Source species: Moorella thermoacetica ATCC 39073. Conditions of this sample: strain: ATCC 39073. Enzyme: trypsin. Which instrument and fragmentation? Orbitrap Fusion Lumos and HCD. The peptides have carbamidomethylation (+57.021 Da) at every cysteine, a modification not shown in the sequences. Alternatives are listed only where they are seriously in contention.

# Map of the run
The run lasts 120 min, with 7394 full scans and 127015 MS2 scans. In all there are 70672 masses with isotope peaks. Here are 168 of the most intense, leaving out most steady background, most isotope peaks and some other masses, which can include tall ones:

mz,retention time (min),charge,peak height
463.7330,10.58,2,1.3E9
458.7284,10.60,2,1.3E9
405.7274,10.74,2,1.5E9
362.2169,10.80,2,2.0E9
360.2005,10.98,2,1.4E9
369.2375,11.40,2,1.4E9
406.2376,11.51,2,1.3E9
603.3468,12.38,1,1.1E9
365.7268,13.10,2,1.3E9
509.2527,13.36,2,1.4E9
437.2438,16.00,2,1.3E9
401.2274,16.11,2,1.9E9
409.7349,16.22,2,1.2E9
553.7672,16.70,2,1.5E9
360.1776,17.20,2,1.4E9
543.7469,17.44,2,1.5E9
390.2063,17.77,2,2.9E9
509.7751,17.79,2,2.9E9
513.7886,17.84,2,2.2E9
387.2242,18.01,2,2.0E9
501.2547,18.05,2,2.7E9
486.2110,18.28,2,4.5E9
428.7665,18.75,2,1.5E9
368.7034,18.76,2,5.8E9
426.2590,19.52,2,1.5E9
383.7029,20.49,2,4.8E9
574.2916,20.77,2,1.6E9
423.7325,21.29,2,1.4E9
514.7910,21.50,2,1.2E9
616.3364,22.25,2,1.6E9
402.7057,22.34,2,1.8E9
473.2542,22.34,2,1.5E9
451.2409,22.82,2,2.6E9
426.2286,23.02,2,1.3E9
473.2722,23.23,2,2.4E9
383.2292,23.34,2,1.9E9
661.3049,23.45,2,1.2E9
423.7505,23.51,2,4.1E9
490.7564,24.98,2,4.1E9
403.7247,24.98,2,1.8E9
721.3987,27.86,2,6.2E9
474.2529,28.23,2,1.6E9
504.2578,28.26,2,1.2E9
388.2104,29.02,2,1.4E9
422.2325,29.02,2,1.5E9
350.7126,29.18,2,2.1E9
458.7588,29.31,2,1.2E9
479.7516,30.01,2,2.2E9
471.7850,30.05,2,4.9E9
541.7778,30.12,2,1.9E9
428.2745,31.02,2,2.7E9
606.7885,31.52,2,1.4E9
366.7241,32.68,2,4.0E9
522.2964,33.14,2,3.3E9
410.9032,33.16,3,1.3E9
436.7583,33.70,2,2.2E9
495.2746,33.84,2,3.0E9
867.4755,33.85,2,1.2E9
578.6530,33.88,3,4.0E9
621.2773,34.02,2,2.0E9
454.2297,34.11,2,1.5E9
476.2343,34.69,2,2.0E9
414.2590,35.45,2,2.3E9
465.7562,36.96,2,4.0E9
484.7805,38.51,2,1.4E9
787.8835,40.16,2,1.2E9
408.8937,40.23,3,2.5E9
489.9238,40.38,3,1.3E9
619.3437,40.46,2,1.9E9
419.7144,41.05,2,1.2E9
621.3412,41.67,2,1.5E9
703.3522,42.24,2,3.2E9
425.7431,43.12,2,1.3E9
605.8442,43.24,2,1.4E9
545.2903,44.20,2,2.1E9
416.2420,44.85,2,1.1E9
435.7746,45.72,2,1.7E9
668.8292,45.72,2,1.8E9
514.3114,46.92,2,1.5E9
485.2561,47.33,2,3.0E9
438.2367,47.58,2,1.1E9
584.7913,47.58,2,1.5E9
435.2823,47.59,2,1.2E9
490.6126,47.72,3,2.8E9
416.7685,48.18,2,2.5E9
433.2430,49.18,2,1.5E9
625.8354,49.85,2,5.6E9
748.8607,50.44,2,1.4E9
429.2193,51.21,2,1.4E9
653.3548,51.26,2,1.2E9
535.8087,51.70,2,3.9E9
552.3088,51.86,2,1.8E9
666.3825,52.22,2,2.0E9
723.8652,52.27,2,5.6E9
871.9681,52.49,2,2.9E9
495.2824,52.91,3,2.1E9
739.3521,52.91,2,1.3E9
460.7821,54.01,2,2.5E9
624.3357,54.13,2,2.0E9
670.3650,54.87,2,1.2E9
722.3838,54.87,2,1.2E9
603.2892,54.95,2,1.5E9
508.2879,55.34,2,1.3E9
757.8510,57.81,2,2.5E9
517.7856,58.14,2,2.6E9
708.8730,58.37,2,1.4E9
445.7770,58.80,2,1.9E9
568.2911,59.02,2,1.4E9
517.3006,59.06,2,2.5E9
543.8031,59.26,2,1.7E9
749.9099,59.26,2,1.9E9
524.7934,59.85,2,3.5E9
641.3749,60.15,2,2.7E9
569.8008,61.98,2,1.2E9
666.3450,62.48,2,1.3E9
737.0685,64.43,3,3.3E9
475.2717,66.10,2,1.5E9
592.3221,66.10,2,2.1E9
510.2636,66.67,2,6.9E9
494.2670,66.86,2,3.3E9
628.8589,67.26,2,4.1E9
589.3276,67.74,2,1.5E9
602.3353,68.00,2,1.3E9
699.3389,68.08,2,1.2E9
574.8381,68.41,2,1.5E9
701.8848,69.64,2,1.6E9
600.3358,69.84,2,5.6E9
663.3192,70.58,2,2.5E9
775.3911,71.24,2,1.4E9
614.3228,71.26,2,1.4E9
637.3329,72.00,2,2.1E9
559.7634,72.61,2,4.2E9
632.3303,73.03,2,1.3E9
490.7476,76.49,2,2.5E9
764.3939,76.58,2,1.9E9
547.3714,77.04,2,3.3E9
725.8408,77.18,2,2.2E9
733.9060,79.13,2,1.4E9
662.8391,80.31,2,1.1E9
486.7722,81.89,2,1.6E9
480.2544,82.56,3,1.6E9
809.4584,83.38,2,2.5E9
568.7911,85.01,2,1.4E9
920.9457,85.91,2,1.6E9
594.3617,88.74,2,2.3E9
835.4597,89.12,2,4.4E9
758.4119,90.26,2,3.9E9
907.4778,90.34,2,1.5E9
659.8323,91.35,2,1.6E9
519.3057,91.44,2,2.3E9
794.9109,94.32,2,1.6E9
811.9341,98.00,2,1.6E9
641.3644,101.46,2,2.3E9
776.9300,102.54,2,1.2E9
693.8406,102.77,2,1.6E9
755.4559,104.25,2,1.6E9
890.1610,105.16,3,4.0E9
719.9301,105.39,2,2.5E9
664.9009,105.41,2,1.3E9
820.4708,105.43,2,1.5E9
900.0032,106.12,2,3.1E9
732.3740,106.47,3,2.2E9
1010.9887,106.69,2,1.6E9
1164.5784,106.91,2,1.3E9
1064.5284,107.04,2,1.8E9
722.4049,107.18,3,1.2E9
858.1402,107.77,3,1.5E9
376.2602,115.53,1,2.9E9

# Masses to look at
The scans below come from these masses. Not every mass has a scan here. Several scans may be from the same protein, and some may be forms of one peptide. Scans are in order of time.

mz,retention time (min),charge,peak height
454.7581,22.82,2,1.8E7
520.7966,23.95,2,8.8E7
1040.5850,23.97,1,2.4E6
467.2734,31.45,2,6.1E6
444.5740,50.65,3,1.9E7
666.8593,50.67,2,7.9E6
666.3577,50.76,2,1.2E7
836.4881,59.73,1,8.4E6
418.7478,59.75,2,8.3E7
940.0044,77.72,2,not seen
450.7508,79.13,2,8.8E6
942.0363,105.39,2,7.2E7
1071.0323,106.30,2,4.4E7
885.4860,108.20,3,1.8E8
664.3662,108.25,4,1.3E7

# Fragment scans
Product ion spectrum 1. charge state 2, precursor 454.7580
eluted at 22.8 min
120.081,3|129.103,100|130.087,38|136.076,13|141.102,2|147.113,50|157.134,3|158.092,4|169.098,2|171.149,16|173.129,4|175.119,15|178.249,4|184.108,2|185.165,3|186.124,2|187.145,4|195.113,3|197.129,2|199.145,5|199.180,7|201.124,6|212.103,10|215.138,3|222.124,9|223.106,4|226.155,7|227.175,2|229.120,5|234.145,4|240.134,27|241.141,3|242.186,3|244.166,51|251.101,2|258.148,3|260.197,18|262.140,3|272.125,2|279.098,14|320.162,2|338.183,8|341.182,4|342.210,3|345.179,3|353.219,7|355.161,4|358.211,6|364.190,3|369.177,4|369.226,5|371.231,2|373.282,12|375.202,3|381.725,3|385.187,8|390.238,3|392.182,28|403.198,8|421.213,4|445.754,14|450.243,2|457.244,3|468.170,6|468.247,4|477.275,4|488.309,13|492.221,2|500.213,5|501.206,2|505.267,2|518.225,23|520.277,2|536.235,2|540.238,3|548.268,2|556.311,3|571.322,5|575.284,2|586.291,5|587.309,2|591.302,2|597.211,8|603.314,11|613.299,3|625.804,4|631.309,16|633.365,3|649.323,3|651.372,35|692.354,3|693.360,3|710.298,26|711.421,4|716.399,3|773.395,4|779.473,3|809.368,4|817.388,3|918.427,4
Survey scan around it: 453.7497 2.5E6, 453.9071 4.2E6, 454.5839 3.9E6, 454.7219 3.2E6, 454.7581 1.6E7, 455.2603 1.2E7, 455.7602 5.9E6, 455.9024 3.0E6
Fragment assignments:
mz,ion
147.113,y1
260.197,y2
373.282,y3
488.309,y4
651.372,y5
779.473,y6
390.238,y6++
258.148,b2
421.213,b3
536.235,b4
649.323,b5
129.103,y1-H2O
130.087,y1-NH3
242.186,y2-H2O
633.365,y5-H2O
381.725,y6-NH3++
240.134,b2-H2O
403.198,b3-H2O
518.225,b4-H2O
631.309,b5-H2O
445.754,prec-H2O++
392.182,YDL internal
505.267,YDLI internal
520.277,KYDL internal
136.076,imm Y
Potential peptides: {"EKYDLIK": "secure"}
From: Aminotransferase (Moth_1785, Q2RHK3)

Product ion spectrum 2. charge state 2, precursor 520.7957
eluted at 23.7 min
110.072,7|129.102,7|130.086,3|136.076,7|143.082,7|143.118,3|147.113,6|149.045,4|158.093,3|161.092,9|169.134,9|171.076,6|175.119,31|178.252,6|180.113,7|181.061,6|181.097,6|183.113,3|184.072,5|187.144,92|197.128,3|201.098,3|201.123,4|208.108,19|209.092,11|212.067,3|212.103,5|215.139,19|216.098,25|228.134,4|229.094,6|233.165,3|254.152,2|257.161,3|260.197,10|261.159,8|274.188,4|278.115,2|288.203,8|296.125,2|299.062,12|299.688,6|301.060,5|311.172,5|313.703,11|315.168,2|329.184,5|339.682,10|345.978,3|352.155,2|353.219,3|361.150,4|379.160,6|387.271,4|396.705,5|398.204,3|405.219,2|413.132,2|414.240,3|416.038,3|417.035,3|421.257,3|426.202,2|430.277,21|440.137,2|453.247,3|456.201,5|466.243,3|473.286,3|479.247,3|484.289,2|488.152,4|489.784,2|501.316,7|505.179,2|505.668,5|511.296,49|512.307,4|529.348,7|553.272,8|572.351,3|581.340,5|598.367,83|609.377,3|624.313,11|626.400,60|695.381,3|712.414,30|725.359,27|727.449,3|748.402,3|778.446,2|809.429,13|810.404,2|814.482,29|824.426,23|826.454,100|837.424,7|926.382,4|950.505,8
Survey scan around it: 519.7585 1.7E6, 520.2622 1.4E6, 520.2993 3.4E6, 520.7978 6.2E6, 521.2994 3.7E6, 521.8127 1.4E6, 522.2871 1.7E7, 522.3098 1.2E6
Fragment assignments:
mz,ion
175.119,y1
288.203,y2
387.271,y3
501.316,y4
598.367,y5
299.688,y5++
712.414,y6
826.454,y7
215.139,b2
329.184,b3
158.093,y1-NH3
484.289,y4-NH3
581.340,y5-NH3
695.381,y6-NH3
809.429,y7-NH3
405.219,y7-NH3++
197.128,b2-H2O
311.172,b3-H2O
426.202,b4-NH3
187.144,a2
201.098,NN-CO internal
212.103,NP internal
228.134,LN internal
229.094,NN internal
Potential peptides: {"TLNNPNVIR": "secure"}
From: Aminotransferase (Moth_1785, Q2RHK3)

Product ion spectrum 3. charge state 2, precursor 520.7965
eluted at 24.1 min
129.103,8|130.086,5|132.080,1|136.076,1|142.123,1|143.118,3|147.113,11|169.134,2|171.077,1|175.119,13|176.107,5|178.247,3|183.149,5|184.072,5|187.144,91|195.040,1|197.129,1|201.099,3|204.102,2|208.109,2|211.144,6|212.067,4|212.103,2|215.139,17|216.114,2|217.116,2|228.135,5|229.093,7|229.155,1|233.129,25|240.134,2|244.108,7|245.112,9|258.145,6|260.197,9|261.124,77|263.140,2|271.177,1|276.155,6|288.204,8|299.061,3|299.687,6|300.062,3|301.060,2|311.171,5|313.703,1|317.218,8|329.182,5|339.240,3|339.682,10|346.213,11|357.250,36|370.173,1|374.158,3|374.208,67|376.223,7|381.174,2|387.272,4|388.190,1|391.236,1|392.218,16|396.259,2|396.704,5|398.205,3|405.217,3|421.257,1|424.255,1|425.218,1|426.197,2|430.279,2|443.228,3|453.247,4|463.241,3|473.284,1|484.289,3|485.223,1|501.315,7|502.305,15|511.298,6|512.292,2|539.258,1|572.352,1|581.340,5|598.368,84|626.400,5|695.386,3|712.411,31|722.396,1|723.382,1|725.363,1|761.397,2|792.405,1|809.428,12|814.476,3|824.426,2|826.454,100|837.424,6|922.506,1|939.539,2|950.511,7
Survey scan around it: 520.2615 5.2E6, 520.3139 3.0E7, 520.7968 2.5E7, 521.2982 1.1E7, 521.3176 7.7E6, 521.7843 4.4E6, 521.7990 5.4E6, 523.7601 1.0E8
The same precursor as scan 2 and at about the same time. The peaks in common include scan 2's y1, y2, y3, y4, y5, y5++, y6 and y7.
Fragment assignments:
mz,ion
175.119,y1
288.204,y2
387.272,y3
501.315,y4
598.368,y5
299.687,y5++
712.411,y6
826.454,y7
939.539,y8
215.139,b2
329.182,b3
443.228,b4
271.177,y2-NH3
484.289,y4-NH3
581.340,y5-NH3
695.386,y6-NH3
809.428,y7-NH3
405.217,y7-NH3++
922.506,y8-NH3
197.129,b2-H2O
311.171,b3-H2O
425.218,b4-H2O
426.197,b4-NH3
187.144,a2
201.099,NN-CO internal
212.103,NP internal
228.135,LN internal
229.093,NN internal
424.255,PNVI internal
Potential peptides: {"TLNNPNVIR": "secure"}
From: Aminotransferase (Moth_1785, Q2RHK3)

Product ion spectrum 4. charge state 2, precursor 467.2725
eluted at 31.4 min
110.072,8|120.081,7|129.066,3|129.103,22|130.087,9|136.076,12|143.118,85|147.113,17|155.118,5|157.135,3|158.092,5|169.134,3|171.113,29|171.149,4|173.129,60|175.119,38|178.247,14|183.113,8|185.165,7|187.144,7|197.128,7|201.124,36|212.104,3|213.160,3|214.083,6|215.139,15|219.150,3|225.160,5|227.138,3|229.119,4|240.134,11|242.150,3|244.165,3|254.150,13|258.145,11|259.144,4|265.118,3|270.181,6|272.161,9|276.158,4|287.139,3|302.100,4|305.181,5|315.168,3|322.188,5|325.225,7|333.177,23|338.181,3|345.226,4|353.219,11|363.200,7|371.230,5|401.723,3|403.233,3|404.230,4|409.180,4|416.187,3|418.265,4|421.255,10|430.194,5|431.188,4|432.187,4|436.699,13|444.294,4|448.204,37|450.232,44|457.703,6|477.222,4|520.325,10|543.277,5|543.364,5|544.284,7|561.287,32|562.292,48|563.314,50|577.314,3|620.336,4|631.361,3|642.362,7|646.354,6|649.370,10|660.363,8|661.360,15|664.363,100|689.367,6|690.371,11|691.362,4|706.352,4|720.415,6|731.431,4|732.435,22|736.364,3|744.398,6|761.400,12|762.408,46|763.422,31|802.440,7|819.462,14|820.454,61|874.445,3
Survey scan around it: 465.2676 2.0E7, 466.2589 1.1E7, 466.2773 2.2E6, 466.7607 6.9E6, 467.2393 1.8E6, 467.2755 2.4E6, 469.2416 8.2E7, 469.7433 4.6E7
Fragment assignments:
mz,ion
175.119,y1
363.200,y3
450.232,y4
563.314,y5
664.363,y6
820.454,y8
171.113,b2
270.181,b3
371.230,b4
158.092,y1-NH3
646.354,y6-H2O
802.440,y8-H2O
401.723,y8-H2O++
353.219,b4-H2O
143.118,a2
240.134,GVT-H2O internal
258.145,GVT internal
Potential peptides: {"LGVTLSSTR": "secure"}
From: Aminotransferase (Moth_1785, Q2RHK3)

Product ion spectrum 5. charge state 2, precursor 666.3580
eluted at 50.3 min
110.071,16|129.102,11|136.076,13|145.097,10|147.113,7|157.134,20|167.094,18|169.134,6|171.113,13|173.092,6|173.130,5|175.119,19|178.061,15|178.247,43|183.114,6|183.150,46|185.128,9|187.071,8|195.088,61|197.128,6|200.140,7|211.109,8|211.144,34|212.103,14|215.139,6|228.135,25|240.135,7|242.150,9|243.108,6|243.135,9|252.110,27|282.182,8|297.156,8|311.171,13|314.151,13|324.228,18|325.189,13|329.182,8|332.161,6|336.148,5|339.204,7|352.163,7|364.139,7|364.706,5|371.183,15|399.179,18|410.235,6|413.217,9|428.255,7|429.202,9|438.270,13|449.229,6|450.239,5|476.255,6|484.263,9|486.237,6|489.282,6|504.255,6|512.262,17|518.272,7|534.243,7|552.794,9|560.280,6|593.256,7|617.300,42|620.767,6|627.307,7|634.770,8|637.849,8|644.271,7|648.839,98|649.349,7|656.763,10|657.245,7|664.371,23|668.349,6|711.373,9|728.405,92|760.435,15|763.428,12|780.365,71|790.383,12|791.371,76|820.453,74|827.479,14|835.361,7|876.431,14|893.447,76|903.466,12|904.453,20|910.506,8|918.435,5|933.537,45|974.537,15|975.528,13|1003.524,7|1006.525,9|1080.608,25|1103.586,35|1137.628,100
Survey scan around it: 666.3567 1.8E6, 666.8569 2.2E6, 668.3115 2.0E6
Relative to scan 4, the neutral mass is about 398.17 Da heavier. The peaks in common include scan 4's y1, y6 and y8. Shifted by that mass: that scan's b3 to 668.349 (b7 here).
Fragment assignments:
mz,ion
175.119,y1
664.371,y6
763.428,y7
820.453,y8
933.537,y9
1080.608,y10
1137.628,y11
637.849,y12++
195.088,b2
252.110,b3
399.179,b4
512.262,b5
668.349,b7
476.255,b10-H2O++
167.094,a2
371.183,a4
110.071,imm H
Potential peptides: {"GHGFLGVTLSSTR": "secure"}
From: Aminotransferase (Moth_1785, Q2RHK3)

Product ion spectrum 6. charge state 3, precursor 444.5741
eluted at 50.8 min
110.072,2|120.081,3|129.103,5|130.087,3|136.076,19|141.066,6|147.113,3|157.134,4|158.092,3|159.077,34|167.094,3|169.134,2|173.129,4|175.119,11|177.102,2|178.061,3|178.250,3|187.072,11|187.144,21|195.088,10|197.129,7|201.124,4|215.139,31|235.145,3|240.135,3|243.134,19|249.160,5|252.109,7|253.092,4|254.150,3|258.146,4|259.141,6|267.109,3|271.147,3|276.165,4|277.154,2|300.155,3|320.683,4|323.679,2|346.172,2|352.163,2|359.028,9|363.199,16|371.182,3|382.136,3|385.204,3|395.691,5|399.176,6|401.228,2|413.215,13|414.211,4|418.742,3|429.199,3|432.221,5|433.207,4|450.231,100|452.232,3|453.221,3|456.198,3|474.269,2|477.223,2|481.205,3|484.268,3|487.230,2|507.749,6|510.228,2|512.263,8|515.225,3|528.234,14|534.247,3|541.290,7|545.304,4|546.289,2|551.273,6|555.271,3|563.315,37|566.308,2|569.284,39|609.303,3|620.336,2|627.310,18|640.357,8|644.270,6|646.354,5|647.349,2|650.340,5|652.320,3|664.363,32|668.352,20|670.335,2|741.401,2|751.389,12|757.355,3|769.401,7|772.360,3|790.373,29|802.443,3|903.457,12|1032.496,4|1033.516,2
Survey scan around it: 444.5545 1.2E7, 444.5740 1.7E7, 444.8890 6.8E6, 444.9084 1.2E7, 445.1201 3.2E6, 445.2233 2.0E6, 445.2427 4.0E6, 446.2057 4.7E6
Same neutral mass as scan 5, at another charge and at about the same time. Recurring here: scan 5's b2, b3, b4, b5, b7, y1 and y6.
Fragment assignments:
mz,ion
175.119,y1
276.165,y2
363.199,y3
450.231,y4
563.315,y5
664.363,y6
195.088,b2
252.109,b3
399.176,b4
512.263,b5
569.284,b6
668.352,b7
769.401,b8
385.204,b8++
158.092,y1-NH3
259.141,y2-NH3
346.172,y3-NH3
432.221,y4-H2O
433.207,y4-NH3
545.304,y5-H2O
546.289,y5-NH3
646.354,y6-H2O
323.679,y6-H2O++
802.443,y8-H2O
551.273,b6-H2O
650.340,b7-H2O
751.389,b8-H2O
167.094,a2
371.182,a4
484.268,a5
541.290,a6
640.357,a7
741.401,a8
173.129,VT-CO internal
187.144,TL-CO internal
197.129,TL-H2O internal
201.124,VT internal
215.139,TL internal
240.135,GVT-H2O internal
258.146,GVT internal
110.072,imm H
120.081,imm F
Potential peptides: {"GHGFLGVTLSSTR": "secure"}
From: Aminotransferase (Moth_1785, Q2RHK3)

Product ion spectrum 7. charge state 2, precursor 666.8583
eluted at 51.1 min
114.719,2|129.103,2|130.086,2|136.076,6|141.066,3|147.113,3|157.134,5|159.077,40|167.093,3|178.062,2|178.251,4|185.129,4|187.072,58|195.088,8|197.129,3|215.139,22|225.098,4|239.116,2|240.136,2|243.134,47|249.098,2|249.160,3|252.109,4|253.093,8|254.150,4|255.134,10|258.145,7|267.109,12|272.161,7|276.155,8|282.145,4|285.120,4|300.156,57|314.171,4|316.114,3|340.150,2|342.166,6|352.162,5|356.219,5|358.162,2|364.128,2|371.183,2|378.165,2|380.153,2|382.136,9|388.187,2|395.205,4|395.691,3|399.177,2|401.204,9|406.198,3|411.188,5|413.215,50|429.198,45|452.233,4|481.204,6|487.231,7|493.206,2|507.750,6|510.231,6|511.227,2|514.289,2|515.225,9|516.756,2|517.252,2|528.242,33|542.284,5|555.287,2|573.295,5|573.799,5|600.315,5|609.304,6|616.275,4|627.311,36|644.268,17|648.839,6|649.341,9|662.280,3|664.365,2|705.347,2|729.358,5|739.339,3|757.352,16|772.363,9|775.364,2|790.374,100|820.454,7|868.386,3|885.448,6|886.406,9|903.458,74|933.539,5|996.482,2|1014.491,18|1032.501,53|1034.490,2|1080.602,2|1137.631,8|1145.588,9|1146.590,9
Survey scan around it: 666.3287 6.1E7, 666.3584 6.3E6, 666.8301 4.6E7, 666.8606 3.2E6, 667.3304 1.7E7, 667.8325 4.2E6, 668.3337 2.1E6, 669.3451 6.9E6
Fragment assignments: none
Potential peptides: no confident match

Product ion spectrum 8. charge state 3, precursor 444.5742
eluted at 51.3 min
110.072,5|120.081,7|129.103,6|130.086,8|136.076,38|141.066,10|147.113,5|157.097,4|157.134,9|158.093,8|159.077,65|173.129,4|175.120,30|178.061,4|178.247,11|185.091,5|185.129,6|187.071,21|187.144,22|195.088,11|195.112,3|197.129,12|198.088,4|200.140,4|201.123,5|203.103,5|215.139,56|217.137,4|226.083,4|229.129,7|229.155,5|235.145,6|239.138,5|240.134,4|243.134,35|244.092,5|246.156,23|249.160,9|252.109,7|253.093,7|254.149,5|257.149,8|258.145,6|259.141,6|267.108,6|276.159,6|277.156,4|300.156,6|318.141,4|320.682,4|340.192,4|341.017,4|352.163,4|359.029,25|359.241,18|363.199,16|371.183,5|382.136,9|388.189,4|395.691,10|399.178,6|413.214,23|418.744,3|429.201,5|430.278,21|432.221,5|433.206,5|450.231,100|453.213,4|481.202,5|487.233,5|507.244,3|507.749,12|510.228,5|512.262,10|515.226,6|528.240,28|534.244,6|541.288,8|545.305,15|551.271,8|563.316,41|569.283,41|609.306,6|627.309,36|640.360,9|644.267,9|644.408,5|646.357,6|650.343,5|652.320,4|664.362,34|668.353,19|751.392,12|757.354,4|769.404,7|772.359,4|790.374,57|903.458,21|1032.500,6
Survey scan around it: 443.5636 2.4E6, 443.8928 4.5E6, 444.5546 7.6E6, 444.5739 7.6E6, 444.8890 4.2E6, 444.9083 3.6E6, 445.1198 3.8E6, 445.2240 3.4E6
Same precursor as scan 6 and at about the same time. Shared peaks include that scan's b6, b7, b8, y1, y3, y4, y5 and y6.
Fragment assignments:
mz,ion
175.120,y1
363.199,y3
450.231,y4
563.316,y5
664.362,y6
195.088,b2
252.109,b3
399.178,b4
512.262,b5
569.283,b6
668.353,b7
769.404,b8
158.093,y1-NH3
259.141,y2-NH3
432.221,y4-H2O
433.206,y4-NH3
545.305,y5-H2O
646.357,y6-H2O
551.271,b6-H2O
650.343,b7-H2O
751.392,b8-H2O
371.183,a4
541.288,a6
640.360,a7
240.134,GVT-H2O internal
258.145,GVT internal
110.072,imm H
120.081,imm F
Potential peptides: {"GHGFLGVTLSSTR": "secure"}
From: Aminotransferase (Moth_1785, Q2RHK3)

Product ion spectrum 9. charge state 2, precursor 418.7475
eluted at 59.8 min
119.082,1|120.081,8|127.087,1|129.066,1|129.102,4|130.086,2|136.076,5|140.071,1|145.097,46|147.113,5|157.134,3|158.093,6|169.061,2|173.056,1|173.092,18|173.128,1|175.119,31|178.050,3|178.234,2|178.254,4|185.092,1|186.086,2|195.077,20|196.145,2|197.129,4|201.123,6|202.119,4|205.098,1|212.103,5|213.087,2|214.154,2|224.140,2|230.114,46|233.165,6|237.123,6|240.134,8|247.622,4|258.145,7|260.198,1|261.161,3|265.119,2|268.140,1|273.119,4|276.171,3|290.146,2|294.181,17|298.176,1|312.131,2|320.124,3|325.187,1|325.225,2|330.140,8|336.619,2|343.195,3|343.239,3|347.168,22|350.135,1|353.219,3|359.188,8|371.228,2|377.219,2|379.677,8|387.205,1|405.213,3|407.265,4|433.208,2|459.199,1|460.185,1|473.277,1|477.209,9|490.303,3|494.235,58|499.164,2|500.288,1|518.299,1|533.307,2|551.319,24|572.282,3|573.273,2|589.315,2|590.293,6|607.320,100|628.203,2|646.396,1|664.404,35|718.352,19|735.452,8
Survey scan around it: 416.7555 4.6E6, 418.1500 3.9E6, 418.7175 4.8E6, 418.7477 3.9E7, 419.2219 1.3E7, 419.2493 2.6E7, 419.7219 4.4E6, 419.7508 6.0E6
Fragment assignments:
mz,ion
147.113,y1
294.181,y2
407.265,y3
551.319,y5
664.404,y6
173.092,b2
343.195,b4
129.102,y1-H2O
130.086,y1-NH3
276.171,y2-H2O
533.307,y5-H2O
646.396,y6-H2O
325.187,b4-H2O
145.097,a2
240.134,LGS-H2O internal
258.145,LGS internal
371.228,LGSL internal
405.213,GSLF internal
120.081,imm F
Potential peptides: {"TALGSLFK": "secure"}
From: Aminotransferase (Moth_1785, Q2RHK3)

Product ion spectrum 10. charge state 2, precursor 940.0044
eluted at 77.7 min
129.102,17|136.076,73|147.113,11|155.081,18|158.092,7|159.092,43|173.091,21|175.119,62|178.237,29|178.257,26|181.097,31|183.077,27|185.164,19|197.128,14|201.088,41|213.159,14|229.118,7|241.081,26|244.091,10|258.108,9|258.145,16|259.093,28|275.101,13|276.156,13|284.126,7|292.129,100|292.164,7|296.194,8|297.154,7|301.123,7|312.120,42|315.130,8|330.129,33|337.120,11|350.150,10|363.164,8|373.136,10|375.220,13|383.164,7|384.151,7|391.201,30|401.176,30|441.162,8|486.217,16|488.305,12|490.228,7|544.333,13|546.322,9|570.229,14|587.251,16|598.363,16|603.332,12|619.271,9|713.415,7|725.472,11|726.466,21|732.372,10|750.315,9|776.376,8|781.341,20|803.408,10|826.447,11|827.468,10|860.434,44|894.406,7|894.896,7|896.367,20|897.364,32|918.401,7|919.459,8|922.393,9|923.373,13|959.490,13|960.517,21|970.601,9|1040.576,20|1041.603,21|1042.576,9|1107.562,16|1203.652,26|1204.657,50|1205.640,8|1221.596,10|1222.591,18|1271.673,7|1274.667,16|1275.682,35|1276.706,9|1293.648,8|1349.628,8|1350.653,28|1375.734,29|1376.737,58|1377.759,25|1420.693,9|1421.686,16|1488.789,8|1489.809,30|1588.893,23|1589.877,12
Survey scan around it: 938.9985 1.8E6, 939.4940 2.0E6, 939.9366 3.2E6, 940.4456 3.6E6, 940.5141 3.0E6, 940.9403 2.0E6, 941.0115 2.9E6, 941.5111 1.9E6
Against scan 3, the neutral mass is about 838.42 Da heavier. Shared peaks include that scan's y1, y5 and y7.
Fragment assignments:
mz,ion
175.119,y1
598.363,y5
826.447,y7
1040.576,y9
1203.652,y10
1274.667,y11
1375.734,y12
1488.789,y13
292.129,b2
391.201,b3
158.092,y1-NH3
275.101,b2-NH3
136.076,imm Y
Potential peptides: {"YQVITAYTLNNPNVIR": "secure"}
From: Aminotransferase (Moth_1785, Q2RHK3)
Probable co-eluting peptide: EAEEAGADFVGAEDLVEK, charge 2, m/z 939.94; its peaks: y1 147.113, b2 201.088, y2 276.156, b3 330.129, y3 375.220, y4 488.305, y5 603.332, y6 732.372, y7 803.408, y8 860.434, y11 1221.596, y14 1420.693

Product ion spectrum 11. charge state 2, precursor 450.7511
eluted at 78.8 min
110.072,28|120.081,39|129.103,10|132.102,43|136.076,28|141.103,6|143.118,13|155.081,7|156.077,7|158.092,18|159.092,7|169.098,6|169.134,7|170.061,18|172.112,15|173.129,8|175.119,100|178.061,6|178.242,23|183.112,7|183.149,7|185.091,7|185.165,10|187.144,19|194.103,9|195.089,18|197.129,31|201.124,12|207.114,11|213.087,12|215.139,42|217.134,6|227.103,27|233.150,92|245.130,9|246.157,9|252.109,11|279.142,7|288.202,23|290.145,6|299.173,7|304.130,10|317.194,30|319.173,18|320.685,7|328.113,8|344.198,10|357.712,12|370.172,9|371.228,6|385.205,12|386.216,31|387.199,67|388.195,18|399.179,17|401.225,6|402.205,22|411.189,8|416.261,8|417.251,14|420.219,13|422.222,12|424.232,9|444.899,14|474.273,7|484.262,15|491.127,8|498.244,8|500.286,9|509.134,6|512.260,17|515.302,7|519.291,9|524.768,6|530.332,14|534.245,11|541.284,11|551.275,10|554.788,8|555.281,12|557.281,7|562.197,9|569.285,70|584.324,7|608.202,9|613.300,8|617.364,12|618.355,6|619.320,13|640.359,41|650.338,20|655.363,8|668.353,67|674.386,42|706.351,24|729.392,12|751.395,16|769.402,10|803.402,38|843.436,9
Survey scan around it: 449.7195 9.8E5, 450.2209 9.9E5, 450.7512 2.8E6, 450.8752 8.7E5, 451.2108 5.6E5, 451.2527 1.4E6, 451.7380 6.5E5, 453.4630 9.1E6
Relative to scan 6, the neutral mass is about 431.21 Da lighter. The peaks in common include scan 6's b2, b3, b4, b5, b6, b7, b8 and b8++. Moved by the same mass: scan 6's y5 to 132.102 (y1 here), y6 to 233.150 (y2 here).
Fragment assignments:
mz,ion
132.102,y1
233.150,y2
195.089,b2
252.109,b3
399.179,b4
512.260,b5
569.285,b6
668.353,b7
769.402,b8
385.205,b8++
215.139,y2-H2O
371.228,y4-H2O
551.275,b6-H2O
650.338,b7-H2O
751.395,b8-H2O
640.359,a7
417.251,FLGV internal
110.072,imm H
120.081,imm F
Potential peptides: {"GHGFLGVTL": "secure"}
From: Aminotransferase (Moth_1785, Q2RHK3)

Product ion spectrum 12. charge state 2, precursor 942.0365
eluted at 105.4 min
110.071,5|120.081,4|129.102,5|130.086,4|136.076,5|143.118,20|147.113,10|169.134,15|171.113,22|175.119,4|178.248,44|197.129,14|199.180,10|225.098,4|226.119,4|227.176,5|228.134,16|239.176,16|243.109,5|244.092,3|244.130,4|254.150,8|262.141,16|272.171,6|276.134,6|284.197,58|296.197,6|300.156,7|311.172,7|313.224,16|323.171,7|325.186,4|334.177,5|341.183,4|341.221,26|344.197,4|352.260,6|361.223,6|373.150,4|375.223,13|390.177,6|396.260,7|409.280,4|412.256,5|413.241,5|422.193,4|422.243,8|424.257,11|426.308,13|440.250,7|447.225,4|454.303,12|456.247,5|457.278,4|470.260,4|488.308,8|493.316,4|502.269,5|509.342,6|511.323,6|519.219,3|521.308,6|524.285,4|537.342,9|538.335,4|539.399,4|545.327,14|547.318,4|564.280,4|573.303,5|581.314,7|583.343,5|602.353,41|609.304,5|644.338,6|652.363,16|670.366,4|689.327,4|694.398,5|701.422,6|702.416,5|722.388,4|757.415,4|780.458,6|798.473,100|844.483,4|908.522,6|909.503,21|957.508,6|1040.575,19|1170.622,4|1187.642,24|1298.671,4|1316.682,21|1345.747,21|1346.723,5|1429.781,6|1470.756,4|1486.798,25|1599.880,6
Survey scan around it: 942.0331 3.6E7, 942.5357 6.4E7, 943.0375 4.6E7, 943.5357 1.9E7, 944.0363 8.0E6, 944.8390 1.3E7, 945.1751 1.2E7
Fragment assignments:
mz,ion
147.113,y1
262.141,y2
375.223,y3
488.308,y4
545.327,y5
602.353,y6
701.422,y7
798.473,y8
1040.575,y10
1187.642,y11
1316.682,y12
1429.781,y13
1486.798,y14
1599.880,y15
171.113,b2
284.197,b3
454.303,b5
129.102,y1-H2O
130.086,y1-NH3
244.130,y2-H2O
780.458,y8-H2O
908.522,y9-H2O
909.503,y9-NH3
1170.622,y11-NH3
1298.671,y12-H2O
143.118,a2
426.308,a5
169.134,PV-CO internal
197.129,PV internal
199.180,LI-CO internal
226.119,QP internal
227.176,LI internal
228.134,GGL internal
243.109,NQ internal
254.150,PVG internal
300.156,GLE internal
311.172,PVGG internal
325.186,QPV internal
341.221,GGLL internal
390.177,FNQ internal
413.241,IGLE internal
424.257,PVGGL internal
447.225,GLEF internal
519.219,EFNQ internal
537.342,PVGGLL internal
120.081,imm F
Potential peptides: {"GLIIGLEFNQPVGGLLDK": "secure"}
From: Aminotransferase (Moth_1785, Q2RHK3)

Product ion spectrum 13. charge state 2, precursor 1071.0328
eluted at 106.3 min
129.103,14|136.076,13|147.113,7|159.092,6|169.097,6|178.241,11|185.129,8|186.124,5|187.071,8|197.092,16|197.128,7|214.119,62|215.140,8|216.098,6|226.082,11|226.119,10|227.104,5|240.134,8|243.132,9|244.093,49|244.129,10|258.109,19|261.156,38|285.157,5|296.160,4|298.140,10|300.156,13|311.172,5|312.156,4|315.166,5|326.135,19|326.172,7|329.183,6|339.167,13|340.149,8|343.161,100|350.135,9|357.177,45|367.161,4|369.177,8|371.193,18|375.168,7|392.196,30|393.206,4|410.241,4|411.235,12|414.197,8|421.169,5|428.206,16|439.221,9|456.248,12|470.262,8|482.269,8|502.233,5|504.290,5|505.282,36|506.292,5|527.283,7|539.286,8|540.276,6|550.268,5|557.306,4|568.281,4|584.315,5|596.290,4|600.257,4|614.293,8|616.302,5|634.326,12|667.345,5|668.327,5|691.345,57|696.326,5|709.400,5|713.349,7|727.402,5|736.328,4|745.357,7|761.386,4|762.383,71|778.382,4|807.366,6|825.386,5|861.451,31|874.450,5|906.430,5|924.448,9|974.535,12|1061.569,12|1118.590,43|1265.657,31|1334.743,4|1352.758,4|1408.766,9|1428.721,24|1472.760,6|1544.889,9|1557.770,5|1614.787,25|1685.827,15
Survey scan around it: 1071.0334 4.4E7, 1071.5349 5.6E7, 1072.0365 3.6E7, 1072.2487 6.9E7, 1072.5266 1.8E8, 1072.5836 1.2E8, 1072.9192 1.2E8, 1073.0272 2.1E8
Fragment assignments:
mz,ion
147.113,y1
261.156,y2
392.196,y3
505.282,y4
634.326,y5
691.345,y6
762.383,y7
861.451,y8
974.535,y9
1061.569,y10
1118.590,y11
1265.657,y12
1428.721,y13
1557.770,y14
1614.787,y15
1685.827,y16
214.119,b2
343.161,b3
456.248,b4
527.283,b5
713.349,b7
129.103,y1-H2O
244.129,y2-NH3
375.168,y3-NH3
745.357,y7-NH3
197.092,b2-NH3
326.135,b3-NH3
439.221,b4-NH3
696.326,b7-NH3
186.124,a2
315.166,a3
185.129,LA internal
187.071,GE internal
215.140,EL-CO internal
216.098,NE-CO internal
226.082,NE-H2O internal
243.132,EL internal
244.093,NE internal
258.109,AGE internal
300.156,GEL internal
339.167,NEL-H2O internal
350.135,GEY internal
357.177,NEL internal
371.193,ELAG internal
136.076,imm Y
Potential peptides: {"VNELAGEYFGSLVAGELMNK": "secure"}
From: Aminotransferase (Moth_1785, Q2RHK3)

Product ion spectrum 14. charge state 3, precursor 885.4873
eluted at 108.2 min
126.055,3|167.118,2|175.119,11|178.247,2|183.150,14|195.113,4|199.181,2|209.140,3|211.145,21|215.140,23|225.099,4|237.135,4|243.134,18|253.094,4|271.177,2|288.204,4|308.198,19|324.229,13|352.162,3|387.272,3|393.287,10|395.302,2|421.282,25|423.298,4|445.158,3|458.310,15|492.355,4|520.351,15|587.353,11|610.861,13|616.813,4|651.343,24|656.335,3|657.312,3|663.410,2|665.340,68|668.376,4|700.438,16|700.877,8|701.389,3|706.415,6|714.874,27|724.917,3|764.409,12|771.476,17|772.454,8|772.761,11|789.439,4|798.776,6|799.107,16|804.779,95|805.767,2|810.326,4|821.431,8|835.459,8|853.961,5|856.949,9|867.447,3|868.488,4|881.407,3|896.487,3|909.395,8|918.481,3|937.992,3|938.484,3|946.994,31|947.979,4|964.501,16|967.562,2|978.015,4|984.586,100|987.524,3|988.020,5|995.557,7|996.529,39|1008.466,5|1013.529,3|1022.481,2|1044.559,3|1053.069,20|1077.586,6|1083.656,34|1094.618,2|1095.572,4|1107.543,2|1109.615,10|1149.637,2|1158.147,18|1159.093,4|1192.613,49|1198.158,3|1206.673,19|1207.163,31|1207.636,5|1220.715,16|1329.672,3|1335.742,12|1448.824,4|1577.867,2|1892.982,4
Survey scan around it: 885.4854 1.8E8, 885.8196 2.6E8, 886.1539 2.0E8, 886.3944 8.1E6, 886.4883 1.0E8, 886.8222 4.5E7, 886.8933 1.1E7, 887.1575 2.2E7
Fragment assignments:
mz,ion
175.119,y1
288.204,y2
387.272,y3
458.310,y4
587.353,y5
700.438,y6
771.476,y7
984.586,y9
1083.656,y10
1220.715,y11
610.861,y11++
1335.742,y12
668.376,y12++
1448.824,y13
724.917,y13++
1577.867,y14
789.439,y14++
853.961,y15++
918.481,y16++
1892.982,y17
946.994,y17++
996.529,y18++
1053.069,y19++
1109.615,y20++
1158.147,y21++
1206.673,y22++
804.779,y22+++
243.134,b2
663.410,b6
1077.586,b10
978.015,b18++
271.177,y2-NH3
868.488,y8-NH3
967.562,y9-NH3
937.992,y17-H2O++
938.484,y17-NH3++
987.524,y18-H2O++
988.020,y18-NH3++
1044.559,y19-NH3++
1198.158,y22-NH3++
215.140,a2
167.118,PP-CO internal
183.150,PL-CO internal
195.113,PP internal
209.140,HV-CO internal
211.145,PL internal
225.099,DH-CO internal
237.135,HV internal
253.094,DH internal
308.198,PPL internal
324.229,PLI internal
352.162,DHV internal
421.282,PPLI internal
423.298,PLIV internal
445.158,GEEE internal
520.351,PPLIV internal
Potential peptides: {"LEPPLIVGEEEIDHVVNALEAVLR": "secure"}
From: Aminotransferase (Moth_1785, Q2RHK3)

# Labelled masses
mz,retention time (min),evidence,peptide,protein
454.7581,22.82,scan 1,EKYDLIK,Aminotransferase (Q2RHK3)
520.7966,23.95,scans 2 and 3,TLNNPNVIR,Aminotransferase (Q2RHK3)
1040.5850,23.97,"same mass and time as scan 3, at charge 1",TLNNPNVIR,Aminotransferase (Q2RHK3)
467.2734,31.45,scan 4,LGVTLSSTR,Aminotransferase (Q2RHK3)
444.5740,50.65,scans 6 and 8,GHGFLGVTLSSTR,Aminotransferase (Q2RHK3)
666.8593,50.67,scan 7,unknown,-
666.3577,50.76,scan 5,GHGFLGVTLSSTR,Aminotransferase (Q2RHK3)
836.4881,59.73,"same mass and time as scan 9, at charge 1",TALGSLFK,Aminotransferase (Q2RHK3)
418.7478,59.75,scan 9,TALGSLFK,Aminotransferase (Q2RHK3)
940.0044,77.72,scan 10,YQVITAYTLNNPNVIR,Aminotransferase (Q2RHK3)
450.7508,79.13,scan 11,GHGFLGVTL,Aminotransferase (Q2RHK3)
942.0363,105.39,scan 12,GLIIGLEFNQPVGGLLDK,Aminotransferase (Q2RHK3)
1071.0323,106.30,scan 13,VNELAGEYFGSLVAGELMNK,Aminotransferase (Q2RHK3)
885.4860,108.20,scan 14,LEPPLIVGEEEIDHVVNALEAVLR,Aminotransferase (Q2RHK3)
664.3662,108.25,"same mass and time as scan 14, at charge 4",LEPPLIVGEEEIDHVVNALEAVLR,Aminotransferase (Q2RHK3)

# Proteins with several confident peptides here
- Scans 1, 2, 3, 4, 5, 6, 8, 9, 10, 11, 12, 13 and 14: 10 peptides of Aminotransferase (Moth_1785, Q2RHK3). These scans cover residues 346-352, 358-375 and 381-461 of its 463 residues.